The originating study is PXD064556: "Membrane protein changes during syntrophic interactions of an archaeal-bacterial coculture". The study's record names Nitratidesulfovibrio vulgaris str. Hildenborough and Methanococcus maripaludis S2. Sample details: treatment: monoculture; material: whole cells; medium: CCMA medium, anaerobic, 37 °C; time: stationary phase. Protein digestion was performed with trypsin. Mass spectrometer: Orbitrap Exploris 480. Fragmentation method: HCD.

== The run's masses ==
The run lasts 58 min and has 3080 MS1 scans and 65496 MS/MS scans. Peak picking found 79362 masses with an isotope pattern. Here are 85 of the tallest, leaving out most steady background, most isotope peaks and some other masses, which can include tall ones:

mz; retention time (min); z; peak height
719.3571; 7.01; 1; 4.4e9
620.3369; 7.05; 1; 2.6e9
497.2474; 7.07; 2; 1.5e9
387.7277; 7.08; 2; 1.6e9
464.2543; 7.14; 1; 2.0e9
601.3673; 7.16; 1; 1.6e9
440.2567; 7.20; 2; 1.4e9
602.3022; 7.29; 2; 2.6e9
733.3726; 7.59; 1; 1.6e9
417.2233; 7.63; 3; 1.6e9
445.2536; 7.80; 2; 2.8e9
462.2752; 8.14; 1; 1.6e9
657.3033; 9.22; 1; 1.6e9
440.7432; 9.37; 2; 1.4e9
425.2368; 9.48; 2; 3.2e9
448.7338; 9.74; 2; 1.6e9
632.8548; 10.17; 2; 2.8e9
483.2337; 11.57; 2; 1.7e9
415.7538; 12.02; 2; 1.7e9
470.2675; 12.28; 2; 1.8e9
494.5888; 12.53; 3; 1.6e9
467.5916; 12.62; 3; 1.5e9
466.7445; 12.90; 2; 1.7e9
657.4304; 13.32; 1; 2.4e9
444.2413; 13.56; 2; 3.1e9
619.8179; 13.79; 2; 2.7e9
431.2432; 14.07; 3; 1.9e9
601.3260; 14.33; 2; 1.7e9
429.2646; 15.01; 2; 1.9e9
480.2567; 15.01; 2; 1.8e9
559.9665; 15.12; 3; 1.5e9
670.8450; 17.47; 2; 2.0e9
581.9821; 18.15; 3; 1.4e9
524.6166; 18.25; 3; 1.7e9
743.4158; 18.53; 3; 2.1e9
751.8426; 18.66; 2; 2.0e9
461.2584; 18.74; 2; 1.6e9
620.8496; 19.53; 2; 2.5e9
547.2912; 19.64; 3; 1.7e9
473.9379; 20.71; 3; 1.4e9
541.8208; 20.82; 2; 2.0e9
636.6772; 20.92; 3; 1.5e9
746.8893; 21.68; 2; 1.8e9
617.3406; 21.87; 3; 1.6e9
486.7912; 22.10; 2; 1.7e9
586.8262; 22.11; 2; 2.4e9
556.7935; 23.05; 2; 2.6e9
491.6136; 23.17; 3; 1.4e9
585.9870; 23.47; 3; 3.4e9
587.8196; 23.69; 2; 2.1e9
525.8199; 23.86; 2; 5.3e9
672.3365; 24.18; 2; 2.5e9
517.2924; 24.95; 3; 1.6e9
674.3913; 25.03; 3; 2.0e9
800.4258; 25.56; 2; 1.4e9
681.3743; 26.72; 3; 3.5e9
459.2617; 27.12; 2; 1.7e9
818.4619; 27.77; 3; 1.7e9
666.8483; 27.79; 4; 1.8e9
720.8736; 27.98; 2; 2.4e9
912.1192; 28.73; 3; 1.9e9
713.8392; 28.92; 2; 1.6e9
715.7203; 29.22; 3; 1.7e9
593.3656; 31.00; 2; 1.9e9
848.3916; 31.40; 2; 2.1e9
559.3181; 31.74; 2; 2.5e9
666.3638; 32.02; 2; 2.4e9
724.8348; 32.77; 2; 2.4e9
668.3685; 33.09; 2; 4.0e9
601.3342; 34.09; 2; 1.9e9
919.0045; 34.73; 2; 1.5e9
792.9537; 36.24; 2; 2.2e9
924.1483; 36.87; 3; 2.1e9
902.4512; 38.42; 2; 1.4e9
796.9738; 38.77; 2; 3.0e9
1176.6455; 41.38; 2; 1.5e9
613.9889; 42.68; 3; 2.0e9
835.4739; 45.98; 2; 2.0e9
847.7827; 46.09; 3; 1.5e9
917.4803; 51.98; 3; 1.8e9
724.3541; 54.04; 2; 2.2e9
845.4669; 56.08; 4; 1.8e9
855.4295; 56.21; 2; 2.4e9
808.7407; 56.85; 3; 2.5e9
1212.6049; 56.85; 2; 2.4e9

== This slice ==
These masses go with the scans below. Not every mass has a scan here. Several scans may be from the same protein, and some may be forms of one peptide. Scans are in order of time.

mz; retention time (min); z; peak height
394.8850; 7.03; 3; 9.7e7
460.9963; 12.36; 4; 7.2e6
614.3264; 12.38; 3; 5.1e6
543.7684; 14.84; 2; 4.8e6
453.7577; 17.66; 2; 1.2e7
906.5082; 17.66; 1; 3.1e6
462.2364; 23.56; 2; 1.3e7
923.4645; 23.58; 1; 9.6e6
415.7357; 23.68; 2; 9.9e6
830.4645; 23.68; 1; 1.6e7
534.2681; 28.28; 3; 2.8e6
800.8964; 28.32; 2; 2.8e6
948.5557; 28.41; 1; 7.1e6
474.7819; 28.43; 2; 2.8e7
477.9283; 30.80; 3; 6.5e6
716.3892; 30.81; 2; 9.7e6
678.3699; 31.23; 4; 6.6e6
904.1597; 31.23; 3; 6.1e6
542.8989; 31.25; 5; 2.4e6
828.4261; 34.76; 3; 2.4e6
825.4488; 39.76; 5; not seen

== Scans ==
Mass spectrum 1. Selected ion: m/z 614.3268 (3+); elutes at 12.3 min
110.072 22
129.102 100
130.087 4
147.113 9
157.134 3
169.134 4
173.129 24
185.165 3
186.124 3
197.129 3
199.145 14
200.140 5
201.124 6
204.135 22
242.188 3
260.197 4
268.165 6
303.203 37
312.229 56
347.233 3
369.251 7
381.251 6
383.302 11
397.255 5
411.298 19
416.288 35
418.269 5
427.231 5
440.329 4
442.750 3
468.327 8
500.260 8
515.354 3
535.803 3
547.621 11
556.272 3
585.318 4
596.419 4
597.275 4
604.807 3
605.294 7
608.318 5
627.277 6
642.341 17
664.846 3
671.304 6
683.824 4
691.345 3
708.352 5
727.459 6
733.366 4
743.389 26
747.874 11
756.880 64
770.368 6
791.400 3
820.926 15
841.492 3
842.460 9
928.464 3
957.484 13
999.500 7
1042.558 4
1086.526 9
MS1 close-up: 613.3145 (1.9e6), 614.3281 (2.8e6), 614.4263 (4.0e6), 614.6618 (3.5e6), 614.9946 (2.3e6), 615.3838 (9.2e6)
Top hit: SLKPSNKEDVTGGMHLK
Confidence: high
Source protein: Isopentenyl phosphate kinase (MMP1645, Q6LWR2)
Fragment ions: 110.072 imm. H, 129.102 y1-H2O+, 130.087 y1-NH3+, 147.113 y1+, 173.129 a2+, 201.124 b2+, 242.188 y2-H2O+, 260.197 y2+, 397.255 y3+, 427.231 int(KPSN), 442.750 b8++, 500.260 b9++, 547.621 y15+++, 556.272 int(PSNKE), 585.318 y5+, 608.318 precursor-H2O+++, 642.341 y6+, 671.304 int(PSNKED), 708.352 y13++, 743.389 y7+, 747.874 y14-H2O++, 756.880 y14++, 820.926 y15++, 842.460 y8+, 957.484 y9+, 1086.526 y10+

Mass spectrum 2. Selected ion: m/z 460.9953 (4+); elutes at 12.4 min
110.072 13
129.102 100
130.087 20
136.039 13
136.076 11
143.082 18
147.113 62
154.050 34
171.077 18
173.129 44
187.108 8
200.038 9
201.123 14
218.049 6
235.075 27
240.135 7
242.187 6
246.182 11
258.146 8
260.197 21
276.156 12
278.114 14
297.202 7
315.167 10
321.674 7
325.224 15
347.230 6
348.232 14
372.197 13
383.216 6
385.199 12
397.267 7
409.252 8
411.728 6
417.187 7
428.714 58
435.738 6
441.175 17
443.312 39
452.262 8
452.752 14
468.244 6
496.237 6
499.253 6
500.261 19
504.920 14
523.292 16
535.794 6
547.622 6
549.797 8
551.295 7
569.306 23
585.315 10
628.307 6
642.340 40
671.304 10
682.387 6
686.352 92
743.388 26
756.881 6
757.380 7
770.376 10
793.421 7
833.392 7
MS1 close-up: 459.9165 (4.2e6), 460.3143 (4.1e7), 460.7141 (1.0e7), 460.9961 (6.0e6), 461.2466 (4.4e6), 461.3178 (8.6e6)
Same neutral mass as scan 1, at another charge and at about the same time. Recurring here: scan 1's b9++, y1+, y2+, y5+, y6+, y7+, y14++ and y15+++.
Top hit: SLKPSNKEDVTGGMHLK
Confidence: high
Source protein: Isopentenyl phosphate kinase (MMP1645, Q6LWR2)
Fragment ions: 110.072 imm. H, 129.102 y1-H2O+, 130.087 y1-NH3+, 147.113 y1+, 173.129 a2+, 201.123 b2+, 240.135 int(VTG-H2O), 242.187 y2-H2O+, 258.146 int(VTG), 260.197 y2+, 315.167 int(VTGG), 321.674 y6++, 372.197 y7++, 409.252 b4-NH3+, 500.261 b9++, 504.920 y14+++, 547.622 y15+++, 549.797 b10++, 585.315 y5+, 642.340 y6+, 671.304 int(PSNKED), 743.388 y7+, 756.881 y14++, 757.380 y14++ 13C

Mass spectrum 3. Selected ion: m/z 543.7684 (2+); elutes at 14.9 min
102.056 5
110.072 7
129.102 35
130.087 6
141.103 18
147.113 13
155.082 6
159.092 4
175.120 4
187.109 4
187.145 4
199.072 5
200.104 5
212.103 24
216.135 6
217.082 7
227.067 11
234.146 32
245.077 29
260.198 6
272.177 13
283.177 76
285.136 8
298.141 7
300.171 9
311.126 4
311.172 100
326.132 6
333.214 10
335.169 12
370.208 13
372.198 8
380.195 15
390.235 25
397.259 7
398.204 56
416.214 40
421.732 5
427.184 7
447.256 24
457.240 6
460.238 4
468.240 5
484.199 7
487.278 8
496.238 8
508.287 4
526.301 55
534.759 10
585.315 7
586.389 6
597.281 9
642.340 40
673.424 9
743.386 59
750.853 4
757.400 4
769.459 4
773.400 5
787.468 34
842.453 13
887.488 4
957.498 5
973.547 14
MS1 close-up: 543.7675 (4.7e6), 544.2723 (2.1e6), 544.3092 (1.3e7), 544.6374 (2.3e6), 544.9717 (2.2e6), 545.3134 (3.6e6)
Compared with scan 2, the neutral mass is about 754.43 Da lighter. Shared peaks include scan 2's y1+, y2+, y5+, y6+, y7+ and y7++.
Top hit: EDVTGGMHLK
Confidence: high
Source protein: Isopentenyl phosphate kinase (MMP1645, Q6LWR2)
Fragment ions: 102.056 a1+, 110.072 imm. H, 129.102 y1-H2O+, 130.087 y1-NH3+, 147.113 y1+, 217.082 a2+, 227.067 b2-H2O+, 245.077 b2+, 260.198 y2+, 326.132 b3-H2O+, 372.198 y7++, 397.259 y3+, 421.732 y8++, 427.184 b4-H2O+, 484.199 b5-H2O+, 534.759 precursor-H2O++, 585.315 y5+, 642.340 y6+, 743.386 y7+, 842.453 y8+

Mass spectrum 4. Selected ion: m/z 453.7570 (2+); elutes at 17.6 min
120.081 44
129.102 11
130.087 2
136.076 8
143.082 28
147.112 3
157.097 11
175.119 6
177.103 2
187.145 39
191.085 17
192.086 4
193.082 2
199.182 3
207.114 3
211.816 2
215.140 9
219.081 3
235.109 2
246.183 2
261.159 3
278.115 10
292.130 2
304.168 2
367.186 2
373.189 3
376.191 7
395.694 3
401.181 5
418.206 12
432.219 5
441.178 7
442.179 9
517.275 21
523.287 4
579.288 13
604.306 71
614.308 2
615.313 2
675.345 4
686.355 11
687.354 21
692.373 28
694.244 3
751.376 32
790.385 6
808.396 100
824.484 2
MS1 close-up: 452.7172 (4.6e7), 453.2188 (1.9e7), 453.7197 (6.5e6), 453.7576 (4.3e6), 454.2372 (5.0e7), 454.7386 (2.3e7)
Top hit: TIIFNGNK
Confidence: high
Source protein: Isopentenyl phosphate kinase (MMP1645, Q6LWR2)
Fragment ions: 120.081 imm. F, 129.102 y1-H2O+, 130.087 y1-NH3+, 147.112 y1+, 187.145 a2+, 215.140 b2+, 261.159 y2+, 432.219 y4+, 579.288 y5+, 675.345 y6-NH3+, 692.373 y6+
Probable co-eluting peptide: VGFSVNER (2+), giving 157.097 b2+, 175.119 y1+, 304.168 b3+, 418.206 y3+, 517.275 y4+, 604.306 b6+, 751.376 y6+, 808.396 y7+

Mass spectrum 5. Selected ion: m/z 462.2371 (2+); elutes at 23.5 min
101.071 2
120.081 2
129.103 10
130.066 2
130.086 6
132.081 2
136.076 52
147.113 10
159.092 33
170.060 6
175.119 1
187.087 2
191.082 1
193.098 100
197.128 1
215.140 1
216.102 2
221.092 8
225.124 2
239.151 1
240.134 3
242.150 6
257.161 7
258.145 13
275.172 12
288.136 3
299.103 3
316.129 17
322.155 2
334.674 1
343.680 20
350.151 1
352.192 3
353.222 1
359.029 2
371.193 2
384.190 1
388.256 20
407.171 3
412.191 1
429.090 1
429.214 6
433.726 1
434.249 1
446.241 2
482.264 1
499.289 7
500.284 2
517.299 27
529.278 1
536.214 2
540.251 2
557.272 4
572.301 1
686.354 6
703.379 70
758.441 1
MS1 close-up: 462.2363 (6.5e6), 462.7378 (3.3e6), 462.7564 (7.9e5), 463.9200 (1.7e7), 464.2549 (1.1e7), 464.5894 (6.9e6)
Top hit: GYWEIQK
Confidence: high
Source protein: Isopentenyl phosphate kinase (MMP1645, Q6LWR2)
Fragment ions: 101.071 imm. Q, 129.103 y1-H2O+, 130.086 y1-NH3+, 136.076 imm. Y, 147.113 y1+, 159.092 imm. W, 193.098 a2+, 221.092 b2+, 242.150 int(IQ), 257.161 y2-H2O+, 258.145 y2-NH3+, 275.172 y2+, 288.136 int(WE-CO), 316.129 int(WE), 322.155 int(YW-CO), 343.680 y5-NH3++, 350.151 int(YW), 352.192 y5++, 371.193 int(EIQ), 388.256 y3+, 407.171 b3+, 429.214 int(WEI), 433.726 y6++, 499.289 y4-H2O+, 517.299 y4+, 536.214 b4+, 557.272 int(WEIQ), 686.354 y5-NH3+, 703.379 y5+

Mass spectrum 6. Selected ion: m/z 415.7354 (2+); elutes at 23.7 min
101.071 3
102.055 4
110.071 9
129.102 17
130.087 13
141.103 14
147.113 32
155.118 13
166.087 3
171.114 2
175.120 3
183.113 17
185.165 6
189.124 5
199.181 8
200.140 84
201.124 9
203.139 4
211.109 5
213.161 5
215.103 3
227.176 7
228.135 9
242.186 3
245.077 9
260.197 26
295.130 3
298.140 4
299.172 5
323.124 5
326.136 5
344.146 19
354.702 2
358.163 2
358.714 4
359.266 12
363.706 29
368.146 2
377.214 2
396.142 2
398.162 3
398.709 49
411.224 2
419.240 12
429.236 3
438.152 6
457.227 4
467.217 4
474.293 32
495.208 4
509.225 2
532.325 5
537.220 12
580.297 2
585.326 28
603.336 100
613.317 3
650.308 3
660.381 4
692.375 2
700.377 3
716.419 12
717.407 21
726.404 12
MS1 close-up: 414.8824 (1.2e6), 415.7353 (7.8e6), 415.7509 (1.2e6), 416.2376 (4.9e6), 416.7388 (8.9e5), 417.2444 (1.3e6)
Top hit: NIEDVLK
Confidence: high
Source protein: Isopentenyl phosphate kinase (MMP1645, Q6LWR2)
Fragment ions: 102.055 imm. E, 129.102 y1-H2O+, 130.087 y1-NH3+, 147.113 y1+, 185.165 int(VL-CO), 200.140 a2+, 211.109 b2-NH3+, 213.161 int(VL), 215.103 int(DV), 228.135 b2+, 242.186 y2-H2O+, 245.077 int(ED), 260.197 y2+, 326.136 int(EDV-H2O), 344.146 int(EDV), 358.163 int(IED), 358.714 y6++, 359.266 y3+, 457.227 int(IEDV), 474.293 y4+, 585.326 y5-H2O+, 603.336 y5+, 716.419 y6+
Probable co-eluting peptide: IGQIPFR (2+), giving 171.114 b2+, 175.120 y1+, 299.172 b3+, 419.240 y3+, 532.325 y4+, 660.381 y5+, 717.407 y6+

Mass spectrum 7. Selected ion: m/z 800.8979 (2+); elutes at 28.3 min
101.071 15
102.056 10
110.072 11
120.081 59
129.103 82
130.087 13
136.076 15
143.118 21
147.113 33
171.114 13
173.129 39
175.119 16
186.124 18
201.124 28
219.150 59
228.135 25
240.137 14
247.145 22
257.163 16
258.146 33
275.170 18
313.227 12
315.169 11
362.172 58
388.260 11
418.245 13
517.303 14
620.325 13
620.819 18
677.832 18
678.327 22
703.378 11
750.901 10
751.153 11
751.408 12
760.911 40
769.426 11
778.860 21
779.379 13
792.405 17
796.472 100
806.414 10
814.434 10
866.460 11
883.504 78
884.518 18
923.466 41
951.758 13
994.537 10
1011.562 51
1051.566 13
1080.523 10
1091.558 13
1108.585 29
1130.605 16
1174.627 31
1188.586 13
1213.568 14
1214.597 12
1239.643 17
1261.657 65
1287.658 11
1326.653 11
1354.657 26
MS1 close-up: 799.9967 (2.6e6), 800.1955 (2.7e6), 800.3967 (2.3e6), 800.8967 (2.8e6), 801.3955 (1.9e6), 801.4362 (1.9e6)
Relative to scan 5, this peptide measures about 677.32 Da heavier. Recurring here: that scan's y1+, y2+, y3+, y4+ and y5+.
Top hit: FVDMGKGYWEIQK
Confidence: high
Source protein: Isopentenyl phosphate kinase (MMP1645, Q6LWR2)
Fragment ions: 101.071 imm. Q, 102.056 imm. E, 120.081 imm. F, 129.103 y1-H2O+, 130.087 y1-NH3+, 136.076 imm. Y, 147.113 y1+, 219.150 a2+, 247.145 b2+, 257.163 y2-H2O+, 258.146 y2-NH3+, 275.170 y2+, 362.172 b3+, 388.260 y3+, 517.303 y4+, 620.325 y10++, 677.832 y11++, 678.327 b6+, 703.378 y5+, 866.460 y6+, 923.466 y7+, 1051.566 y8+, 1091.558 y9-NH3+, 1108.585 y9+, 1239.643 y10+, 1326.653 b11+, 1354.657 y11+

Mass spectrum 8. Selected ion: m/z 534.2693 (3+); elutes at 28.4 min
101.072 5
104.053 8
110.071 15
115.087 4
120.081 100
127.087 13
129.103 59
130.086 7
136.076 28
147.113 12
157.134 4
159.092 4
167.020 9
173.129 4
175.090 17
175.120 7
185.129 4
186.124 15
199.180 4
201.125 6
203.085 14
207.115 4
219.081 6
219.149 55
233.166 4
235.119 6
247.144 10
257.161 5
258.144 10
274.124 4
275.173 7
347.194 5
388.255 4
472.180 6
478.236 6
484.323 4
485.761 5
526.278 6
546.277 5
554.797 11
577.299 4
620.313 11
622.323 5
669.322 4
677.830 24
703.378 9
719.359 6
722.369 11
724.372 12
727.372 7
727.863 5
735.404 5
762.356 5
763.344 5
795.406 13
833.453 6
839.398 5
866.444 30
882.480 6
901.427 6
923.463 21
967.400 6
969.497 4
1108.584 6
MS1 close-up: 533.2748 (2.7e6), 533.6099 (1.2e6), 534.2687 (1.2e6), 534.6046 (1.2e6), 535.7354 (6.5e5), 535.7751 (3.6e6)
Same neutral mass as scan 7, at another charge and at about the same time. Recurring here: scan 7's y2+, y3+, y5+, y6+, y7+, y9+, y10++ and y11++.
Top hit: FVDMGKGYWEIQK
Confidence: high
Source protein: Isopentenyl phosphate kinase (MMP1645, Q6LWR2)
Fragment ions: 101.072 imm. Q, 104.053 imm. M, 120.081 imm. F, 129.103 y1-H2O+, 130.086 y1-NH3+, 136.076 imm. Y, 147.113 y1+, 159.092 imm. W, 186.124 int(GK), 219.149 a2+, 247.144 b2+, 257.161 y2-H2O+, 258.144 y2-NH3+, 275.173 y2+, 388.255 y3+, 526.278 y8++, 546.277 y9-NH3++, 554.797 y9++, 620.313 y10++, 669.322 y11-NH3++, 677.830 y11++, 703.378 y5+, 727.372 y12++, 866.444 y6+, 923.463 y7+, 1108.584 y9+

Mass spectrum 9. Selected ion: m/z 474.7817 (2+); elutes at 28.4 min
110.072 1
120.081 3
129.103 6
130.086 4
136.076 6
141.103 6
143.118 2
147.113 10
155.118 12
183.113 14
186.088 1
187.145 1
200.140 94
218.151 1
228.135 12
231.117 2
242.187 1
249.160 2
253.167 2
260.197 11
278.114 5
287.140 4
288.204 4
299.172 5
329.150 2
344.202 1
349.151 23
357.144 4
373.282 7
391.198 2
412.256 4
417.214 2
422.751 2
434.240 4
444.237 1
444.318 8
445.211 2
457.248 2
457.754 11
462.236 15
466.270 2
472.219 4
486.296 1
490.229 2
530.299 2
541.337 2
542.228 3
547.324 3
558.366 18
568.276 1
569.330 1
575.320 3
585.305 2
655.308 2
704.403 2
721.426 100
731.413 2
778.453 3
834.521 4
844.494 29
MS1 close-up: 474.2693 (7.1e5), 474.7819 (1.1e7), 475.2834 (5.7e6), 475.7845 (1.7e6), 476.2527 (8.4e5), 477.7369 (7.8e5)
Top hit: NIYNALLK
Confidence: high
Source protein: Isopentenyl phosphate kinase (MMP1645, Q6LWR2)
Fragment ions: 129.103 y1-H2O+, 130.086 y1-NH3+, 136.076 imm. Y, 147.113 y1+, 186.088 int(NA), 200.140 a2+, 228.135 b2+, 242.187 y2-H2O+, 260.197 y2+, 278.114 int(YN), 299.172 int(NAL), 349.151 int(YNA), 373.282 y3+, 391.198 b3+, 412.256 int(NALL), 444.318 y4+, 462.236 int(IYNA), 466.270 precursor-NH3++, 541.337 y5-NH3+, 558.366 y5+, 704.403 y6-NH3+, 721.426 y6+

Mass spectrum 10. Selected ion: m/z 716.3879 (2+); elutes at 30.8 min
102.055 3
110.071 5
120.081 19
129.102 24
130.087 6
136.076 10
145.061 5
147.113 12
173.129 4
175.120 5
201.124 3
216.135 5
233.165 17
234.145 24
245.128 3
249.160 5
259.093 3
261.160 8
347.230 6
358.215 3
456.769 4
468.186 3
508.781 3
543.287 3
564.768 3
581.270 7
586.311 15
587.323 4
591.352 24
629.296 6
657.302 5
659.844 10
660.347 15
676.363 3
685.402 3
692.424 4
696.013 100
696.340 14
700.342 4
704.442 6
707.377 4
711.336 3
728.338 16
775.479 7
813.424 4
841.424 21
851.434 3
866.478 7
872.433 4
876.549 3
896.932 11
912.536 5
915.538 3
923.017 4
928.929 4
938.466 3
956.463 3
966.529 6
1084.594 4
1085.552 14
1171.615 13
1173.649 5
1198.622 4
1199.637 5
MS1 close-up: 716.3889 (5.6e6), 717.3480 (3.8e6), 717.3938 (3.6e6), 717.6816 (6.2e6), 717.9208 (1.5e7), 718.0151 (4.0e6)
Top hit: IFSGDHALPFLSK
Confidence: high
Source protein: Isopentenyl phosphate kinase (MMP1645, Q6LWR2)
Fragment ions: 110.071 imm. H, 120.081 imm. F, 129.102 y1-H2O+, 130.087 y1-NH3+, 145.061 int(SG), 147.113 y1+, 173.129 int(LS-CO), 201.124 int(LS), 216.135 y2-H2O+, 233.165 a2+, 234.145 y2+, 245.128 int(PF), 261.160 b2+, 347.230 y3+, 358.215 int(LPF), 456.769 y8++, 586.311 y11++, 591.352 y5+, 657.302 b6+, 659.844 y12++, 660.347 y12++ 13C, 700.342 a7+, 704.442 y6+, 707.377 precursor-H2O++, 728.338 b7+, 775.479 y7+, 813.424 a8+, 841.424 b8+, 912.536 y8+, 938.466 b9+, 1084.594 y10+, 1085.552 b10+, 1171.615 y11+, 1198.622 b11+

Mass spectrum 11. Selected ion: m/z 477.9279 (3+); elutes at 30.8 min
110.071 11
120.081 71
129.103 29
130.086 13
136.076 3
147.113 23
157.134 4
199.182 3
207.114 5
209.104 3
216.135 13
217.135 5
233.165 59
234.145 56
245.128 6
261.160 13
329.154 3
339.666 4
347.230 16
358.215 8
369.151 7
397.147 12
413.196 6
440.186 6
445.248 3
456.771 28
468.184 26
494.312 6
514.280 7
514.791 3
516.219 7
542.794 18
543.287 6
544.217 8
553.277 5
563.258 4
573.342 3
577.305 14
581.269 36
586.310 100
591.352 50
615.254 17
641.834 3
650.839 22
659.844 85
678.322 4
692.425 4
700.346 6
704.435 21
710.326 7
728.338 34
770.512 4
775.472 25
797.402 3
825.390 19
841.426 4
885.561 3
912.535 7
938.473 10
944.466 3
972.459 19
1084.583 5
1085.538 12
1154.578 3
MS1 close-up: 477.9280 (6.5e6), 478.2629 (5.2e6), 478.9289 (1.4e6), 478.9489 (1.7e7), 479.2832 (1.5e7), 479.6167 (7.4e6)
Same neutral mass as scan 10, in a different charge state and at about the same time. Shared peaks include scan 10's y5+, y6+, y7+, y8+, y8++, y10+, y11++ and y12++.
Top hit: IFSGDHALPFLSK
Confidence: high
Source protein: Isopentenyl phosphate kinase (MMP1645, Q6LWR2)
Fragment ions: 110.071 imm. H, 120.081 imm. F, 129.103 y1-H2O+, 130.086 y1-NH3+, 147.113 y1+, 209.104 int(HA), 216.135 y2-H2O+, 217.135 int(PF-CO), 233.165 a2+, 234.145 y2+, 245.128 int(PF), 261.160 b2+, 329.154 b6++, 347.230 y3+, 358.215 int(LPF), 397.147 int(SGDH), 445.248 int(PFLS), 456.771 y8++, 514.280 y9++, 542.794 y10++, 573.342 y5-H2O+, 577.305 y11-H2O++, 586.310 y11++, 591.352 y5+, 650.839 y12-H2O++, 659.844 y12++, 700.346 a7+, 704.435 y6+, 710.326 b7-H2O+, 728.338 b7+, 775.472 y7+, 841.426 b8+, 912.535 y8+, 938.473 b9+, 1084.583 y10+, 1085.538 b10+, 1154.578 y11-NH3+

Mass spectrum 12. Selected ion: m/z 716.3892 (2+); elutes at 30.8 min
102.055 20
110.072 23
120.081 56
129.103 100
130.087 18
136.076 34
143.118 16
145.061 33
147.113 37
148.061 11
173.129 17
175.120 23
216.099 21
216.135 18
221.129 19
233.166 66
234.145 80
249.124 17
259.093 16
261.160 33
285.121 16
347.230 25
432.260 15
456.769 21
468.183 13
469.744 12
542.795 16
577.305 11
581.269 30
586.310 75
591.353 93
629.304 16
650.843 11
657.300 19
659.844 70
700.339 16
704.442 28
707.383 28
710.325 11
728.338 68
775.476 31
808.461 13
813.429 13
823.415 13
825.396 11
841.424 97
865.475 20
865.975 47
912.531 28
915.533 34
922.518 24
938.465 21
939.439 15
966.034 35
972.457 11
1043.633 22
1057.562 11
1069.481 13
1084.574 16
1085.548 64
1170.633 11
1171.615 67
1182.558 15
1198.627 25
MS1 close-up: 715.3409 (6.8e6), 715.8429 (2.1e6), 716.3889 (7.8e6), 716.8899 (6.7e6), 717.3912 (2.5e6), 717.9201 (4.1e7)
Same neutral mass as scan 11, at another charge and at about the same time. Recurring here: scan 11's y6+, y7+, y8+, y8++, y10+, y10++, y11++ and y12++.
Top hit: IFSGDHALPFLSK
Confidence: high
Source protein: Isopentenyl phosphate kinase (MMP1645, Q6LWR2)
Fragment ions: 110.072 imm. H, 120.081 imm. F, 129.103 y1-H2O+, 130.087 y1-NH3+, 145.061 int(SG), 147.113 y1+, 216.135 y2-H2O+, 233.166 a2+, 234.145 y2+, 261.160 b2+, 347.230 y3+, 456.769 y8++, 469.744 b9++, 542.795 y10++, 577.305 y11-H2O++, 586.310 y11++, 591.353 y5+, 629.304 a6+, 650.843 y12-H2O++, 657.300 b6+, 659.844 y12++, 700.339 a7+, 704.442 y6+, 707.383 precursor-H2O++, 710.325 b7-H2O+, 728.338 b7+, 775.476 y7+, 813.429 a8+, 823.415 b8-H2O+, 841.424 b8+, 912.531 y8+, 938.465 b9+, 1084.574 y10+, 1085.548 b10+, 1170.633 a11+, 1171.615 y11+, 1198.627 b11+

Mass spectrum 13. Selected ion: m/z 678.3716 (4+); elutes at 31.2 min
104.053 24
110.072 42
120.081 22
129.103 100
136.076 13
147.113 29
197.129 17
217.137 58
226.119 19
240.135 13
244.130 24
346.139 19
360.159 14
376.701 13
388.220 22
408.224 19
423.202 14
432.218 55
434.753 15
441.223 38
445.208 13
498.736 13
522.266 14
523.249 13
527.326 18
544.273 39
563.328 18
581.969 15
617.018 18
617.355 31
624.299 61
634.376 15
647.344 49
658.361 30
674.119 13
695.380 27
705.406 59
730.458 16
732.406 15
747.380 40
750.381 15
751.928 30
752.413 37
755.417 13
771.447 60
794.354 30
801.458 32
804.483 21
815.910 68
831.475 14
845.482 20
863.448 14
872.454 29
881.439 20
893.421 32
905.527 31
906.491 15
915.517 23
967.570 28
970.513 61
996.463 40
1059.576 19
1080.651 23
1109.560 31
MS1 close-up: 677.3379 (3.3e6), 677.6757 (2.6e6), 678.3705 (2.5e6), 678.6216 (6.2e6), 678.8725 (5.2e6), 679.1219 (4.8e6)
Top hit: MLDKGLIPVIHGDIVIDEKTDNFK
Confidence: high
Source protein: Isopentenyl phosphate kinase (MMP1645, Q6LWR2)
Fragment ions: 104.053 imm. M, 110.072 imm. H, 120.081 imm. F, 129.103 y1-H2O+, 147.113 y1+, 197.129 int(PV), 217.137 a2+, 244.130 int(DK), 360.159 b3+, 376.701 y6++, 408.224 y3+, 423.202 int(IHGD), 432.218 y7-H2O++, 434.753 b8++, 441.223 y7++, 498.736 y8++, 523.249 y4+, 544.273 y14+++, 581.969 y15+++, 624.299 y5+, 647.344 y17+++, 658.361 b6+, 674.119 precursor-NH3++++, 695.380 b13++, 747.380 y13++, 751.928 b14++, 771.447 b7+, 801.458 b15++, 815.910 y14++, 863.448 y15-H2O++, 872.454 y15++, 881.439 y7+, 915.517 b17++, 967.570 b9+, 970.513 y17++, 996.463 y8+, 1080.651 b10+, 1109.560 y9+

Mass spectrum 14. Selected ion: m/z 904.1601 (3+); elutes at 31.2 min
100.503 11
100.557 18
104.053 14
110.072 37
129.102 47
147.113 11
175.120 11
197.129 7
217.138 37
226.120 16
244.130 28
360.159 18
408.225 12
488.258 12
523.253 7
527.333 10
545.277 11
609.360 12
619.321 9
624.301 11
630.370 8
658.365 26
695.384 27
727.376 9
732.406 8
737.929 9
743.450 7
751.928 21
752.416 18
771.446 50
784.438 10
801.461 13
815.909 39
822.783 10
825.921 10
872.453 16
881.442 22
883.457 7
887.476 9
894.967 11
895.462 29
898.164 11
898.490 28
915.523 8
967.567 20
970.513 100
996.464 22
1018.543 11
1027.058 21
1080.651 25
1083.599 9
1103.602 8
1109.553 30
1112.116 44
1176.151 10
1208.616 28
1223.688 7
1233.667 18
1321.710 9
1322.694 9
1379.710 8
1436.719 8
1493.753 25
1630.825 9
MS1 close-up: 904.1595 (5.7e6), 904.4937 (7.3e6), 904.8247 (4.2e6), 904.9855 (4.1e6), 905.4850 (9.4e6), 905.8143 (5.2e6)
The same neutral mass as scan 13, in a different charge state and at about the same time. The peaks in common include scan 13's y4+, y5+, y7+, y8+, y9+, y14++, y15++ and y17++.
Top hit: MLDKGLIPVIHGDIVIDEKTDNFK
Confidence: high
Source protein: Isopentenyl phosphate kinase (MMP1645, Q6LWR2)
Fragment ions: 104.053 imm. M, 110.072 imm. H, 129.102 y1-H2O+, 147.113 y1+, 197.129 int(PV), 217.138 a2+, 244.130 int(DK), 360.159 b3+, 408.225 y3+, 488.258 b4+, 523.253 y4+, 545.277 b5+, 609.360 b11++, 619.321 int(PVIHGD), 624.301 y5+, 630.370 a6+, 658.365 b6+, 695.384 b13++, 743.450 a7+, 751.928 b14++, 771.446 b7+, 784.438 y21+++, 801.461 b15++, 815.909 y14++, 822.783 y22+++, 872.453 y15++, 881.442 y7+, 898.164 precursor-H2O+++, 898.490 precursor-NH3+++, 915.523 b17++, 967.567 b9+, 970.513 y17++, 996.464 y8+, 1018.543 y18-NH3++, 1027.058 y18++, 1080.651 b10+, 1083.599 y19++, 1103.602 y20-NH3++, 1109.553 y9+, 1112.116 y20++, 1176.151 y21++, 1208.616 y10+, 1233.667 y22++, 1321.710 y11+, 1436.719 y12+, 1493.753 y13+, 1630.825 y14+

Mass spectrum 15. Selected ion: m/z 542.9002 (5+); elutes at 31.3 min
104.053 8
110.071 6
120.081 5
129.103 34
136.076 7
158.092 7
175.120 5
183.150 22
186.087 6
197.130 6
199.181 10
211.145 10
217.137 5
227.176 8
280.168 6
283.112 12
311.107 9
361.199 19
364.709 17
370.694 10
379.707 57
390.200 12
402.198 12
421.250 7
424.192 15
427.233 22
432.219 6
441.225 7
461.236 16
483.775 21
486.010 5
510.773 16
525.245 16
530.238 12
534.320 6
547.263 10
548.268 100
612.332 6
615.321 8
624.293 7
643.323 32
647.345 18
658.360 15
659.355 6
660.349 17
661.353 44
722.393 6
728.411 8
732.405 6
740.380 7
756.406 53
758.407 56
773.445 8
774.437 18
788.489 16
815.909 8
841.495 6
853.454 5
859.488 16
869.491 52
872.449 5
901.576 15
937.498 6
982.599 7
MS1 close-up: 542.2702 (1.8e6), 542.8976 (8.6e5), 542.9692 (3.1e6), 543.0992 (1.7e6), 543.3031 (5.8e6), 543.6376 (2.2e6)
The same neutral mass as scan 14, in a different charge state and at about the same time. Recurring here: scan 14's b6+, y5+, y14++ and y15++.
Top hit: MLDKGLIPVIHGDIVIDEKTDNFK
Confidence: fairly high
Source protein: Isopentenyl phosphate kinase (MMP1645, Q6LWR2)
Fragment ions: 104.053 imm. M, 110.071 imm. H, 120.081 imm. F, 129.103 y1-H2O+, 217.137 a2+, 432.219 y7-H2O++, 441.225 y7++, 624.293 y5+, 647.345 y17+++, 658.360 b6+, 661.353 y11++, 815.909 y14++, 872.449 y15++
Probable co-eluting peptide: GSTFHIILPISAKDQ (3+), giving 390.200 y3+, 461.236 y4+, 530.238 b5+, 548.268 y5+, 643.323 b6+, 756.406 b7+, 758.407 y7+, 869.491 b8+

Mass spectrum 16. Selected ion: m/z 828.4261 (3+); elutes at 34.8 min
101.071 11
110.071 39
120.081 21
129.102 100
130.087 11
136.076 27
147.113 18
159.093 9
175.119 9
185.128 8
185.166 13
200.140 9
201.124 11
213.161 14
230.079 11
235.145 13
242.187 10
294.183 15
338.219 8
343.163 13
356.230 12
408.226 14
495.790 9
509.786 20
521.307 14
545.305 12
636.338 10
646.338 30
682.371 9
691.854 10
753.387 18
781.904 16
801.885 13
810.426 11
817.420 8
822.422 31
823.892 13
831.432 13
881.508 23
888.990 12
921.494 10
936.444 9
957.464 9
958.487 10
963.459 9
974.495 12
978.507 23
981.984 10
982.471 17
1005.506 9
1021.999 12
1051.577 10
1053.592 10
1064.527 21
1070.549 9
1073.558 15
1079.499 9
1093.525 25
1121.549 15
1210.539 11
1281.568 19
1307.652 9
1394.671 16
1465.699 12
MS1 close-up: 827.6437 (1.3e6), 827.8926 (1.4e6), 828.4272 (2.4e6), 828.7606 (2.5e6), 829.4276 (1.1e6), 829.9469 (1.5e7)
Top hit: KLNPDLSLHASDVDGVWDLNFK
Confidence: high
Source protein: Isopentenyl phosphate kinase (MMP1645, Q6LWR2)
Fragment ions: 110.071 imm. H, 120.081 imm. F, 129.102 y1-H2O+, 130.087 y1-NH3+, 147.113 y1+, 159.093 imm. W, 201.124 int(LS), 242.187 b2+, 294.183 y2+, 338.219 b3-H2O+, 343.163 int(DLN), 356.230 b3+, 408.226 y3+, 509.786 b9++, 521.307 y4+, 545.305 b10++, 636.338 y5+, 646.338 b12++, 753.387 b14++, 781.904 b15++, 801.885 y14++, 822.422 y6+, 831.432 b16++, 881.508 b8+, 921.494 y7+, 958.487 y17++, 978.507 y8+, 981.984 b18++, 1064.527 y19++, 1093.525 y9+, 1121.549 y20++, 1394.671 y12+, 1465.699 y13+

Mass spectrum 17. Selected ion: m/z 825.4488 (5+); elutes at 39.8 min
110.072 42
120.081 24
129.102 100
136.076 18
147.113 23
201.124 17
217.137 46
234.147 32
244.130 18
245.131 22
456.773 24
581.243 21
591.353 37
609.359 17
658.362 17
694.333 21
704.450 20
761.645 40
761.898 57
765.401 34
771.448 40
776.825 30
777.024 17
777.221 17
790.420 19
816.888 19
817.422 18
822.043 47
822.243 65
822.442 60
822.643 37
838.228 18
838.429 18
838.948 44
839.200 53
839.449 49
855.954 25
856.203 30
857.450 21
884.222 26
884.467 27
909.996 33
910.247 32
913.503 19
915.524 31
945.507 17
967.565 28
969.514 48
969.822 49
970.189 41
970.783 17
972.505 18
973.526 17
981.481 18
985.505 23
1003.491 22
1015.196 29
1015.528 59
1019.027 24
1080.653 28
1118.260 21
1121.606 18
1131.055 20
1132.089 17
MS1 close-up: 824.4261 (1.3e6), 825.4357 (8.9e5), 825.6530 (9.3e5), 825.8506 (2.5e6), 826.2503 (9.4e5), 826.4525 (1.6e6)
Compared with scan 14, this peptide measures about 1412.75 Da heavier. Shared peaks include that scan's b6+, b7+, b9+, b10+, b11++, b17++ and y1+.
Top hit: MLDKGLIPVIHGDIVIDEKTDNFKIFSGDHALPFLSK
Confidence: fairly high
Source protein: Isopentenyl phosphate kinase (MMP1645, Q6LWR2)
Fragment ions: 110.072 imm. H, 120.081 imm. F, 129.102 y1-H2O+, 147.113 y1+, 217.137 a2+, 234.147 y2+, 245.131 b2+, 456.773 y8++, 591.353 y5+, 609.359 b11++, 658.362 b6+, 765.401 y20+++, 771.448 b7+, 822.043 precursor-NH3^5, 822.243 precursor-NH3^5 13C, 822.442 precursor-NH3^5 13C2, 822.643 precursor-NH3^5 13C3, 915.524 b17++, 967.565 b9+, 969.514 y26+++, 1015.196 y27+++, 1015.528 y27+++ 13C, 1019.027 y18++, 1080.653 b10+, 1118.260 y30+++

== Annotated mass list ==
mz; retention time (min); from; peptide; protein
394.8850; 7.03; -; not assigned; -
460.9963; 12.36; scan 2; SLKPSNKEDVTGGMHLK; Isopentenyl phosphate kinase (Q6LWR2)
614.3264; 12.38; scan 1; SLKPSNKEDVTGGMHLK; Isopentenyl phosphate kinase (Q6LWR2)
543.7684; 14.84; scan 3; EDVTGGMHLK; Isopentenyl phosphate kinase (Q6LWR2)
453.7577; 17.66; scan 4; TIIFNGNK; Isopentenyl phosphate kinase (Q6LWR2)
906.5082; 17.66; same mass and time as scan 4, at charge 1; TIIFNGNK; Isopentenyl phosphate kinase (Q6LWR2)
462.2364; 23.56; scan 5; GYWEIQK; Isopentenyl phosphate kinase (Q6LWR2)
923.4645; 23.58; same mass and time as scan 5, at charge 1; GYWEIQK; Isopentenyl phosphate kinase (Q6LWR2)
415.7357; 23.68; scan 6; NIEDVLK; Isopentenyl phosphate kinase (Q6LWR2)
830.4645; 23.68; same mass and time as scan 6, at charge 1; NIEDVLK; Isopentenyl phosphate kinase (Q6LWR2)
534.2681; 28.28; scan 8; FVDMGKGYWEIQK; Isopentenyl phosphate kinase (Q6LWR2)
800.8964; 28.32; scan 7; FVDMGKGYWEIQK; Isopentenyl phosphate kinase (Q6LWR2)
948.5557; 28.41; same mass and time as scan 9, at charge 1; NIYNALLK; Isopentenyl phosphate kinase (Q6LWR2)
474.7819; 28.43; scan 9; NIYNALLK; Isopentenyl phosphate kinase (Q6LWR2)
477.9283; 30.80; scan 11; IFSGDHALPFLSK; Isopentenyl phosphate kinase (Q6LWR2)
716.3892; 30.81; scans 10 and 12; IFSGDHALPFLSK; Isopentenyl phosphate kinase (Q6LWR2)
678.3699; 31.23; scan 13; MLDKGLIPVIHGDIVIDEKTDNFK; Isopentenyl phosphate kinase (Q6LWR2)
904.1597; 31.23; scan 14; MLDKGLIPVIHGDIVIDEKTDNFK; Isopentenyl phosphate kinase (Q6LWR2)
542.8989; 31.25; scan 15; MLDKGLIPVIHGDIVIDEKTDNFK; Isopentenyl phosphate kinase (Q6LWR2)
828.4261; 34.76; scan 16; KLNPDLSLHASDVDGVWDLNFK; Isopentenyl phosphate kinase (Q6LWR2)
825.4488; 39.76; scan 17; MLDKGLIPVIHGDIVIDEKTDNFKIFSGDHALPFLSK; Isopentenyl phosphate kinase (Q6LWR2)

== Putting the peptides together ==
- Scans 1, 2, 3, 4, 5, 6, 7, 8, 9, 10, 11, 12, 13, 14, 15, 16 and 17: 11 peptides of Isopentenyl phosphate kinase (MMP1645, Q6LWR2). These scans cover residues 72-84, 131-189, 198-221, 232-239 and 242-249 of its 257 residues.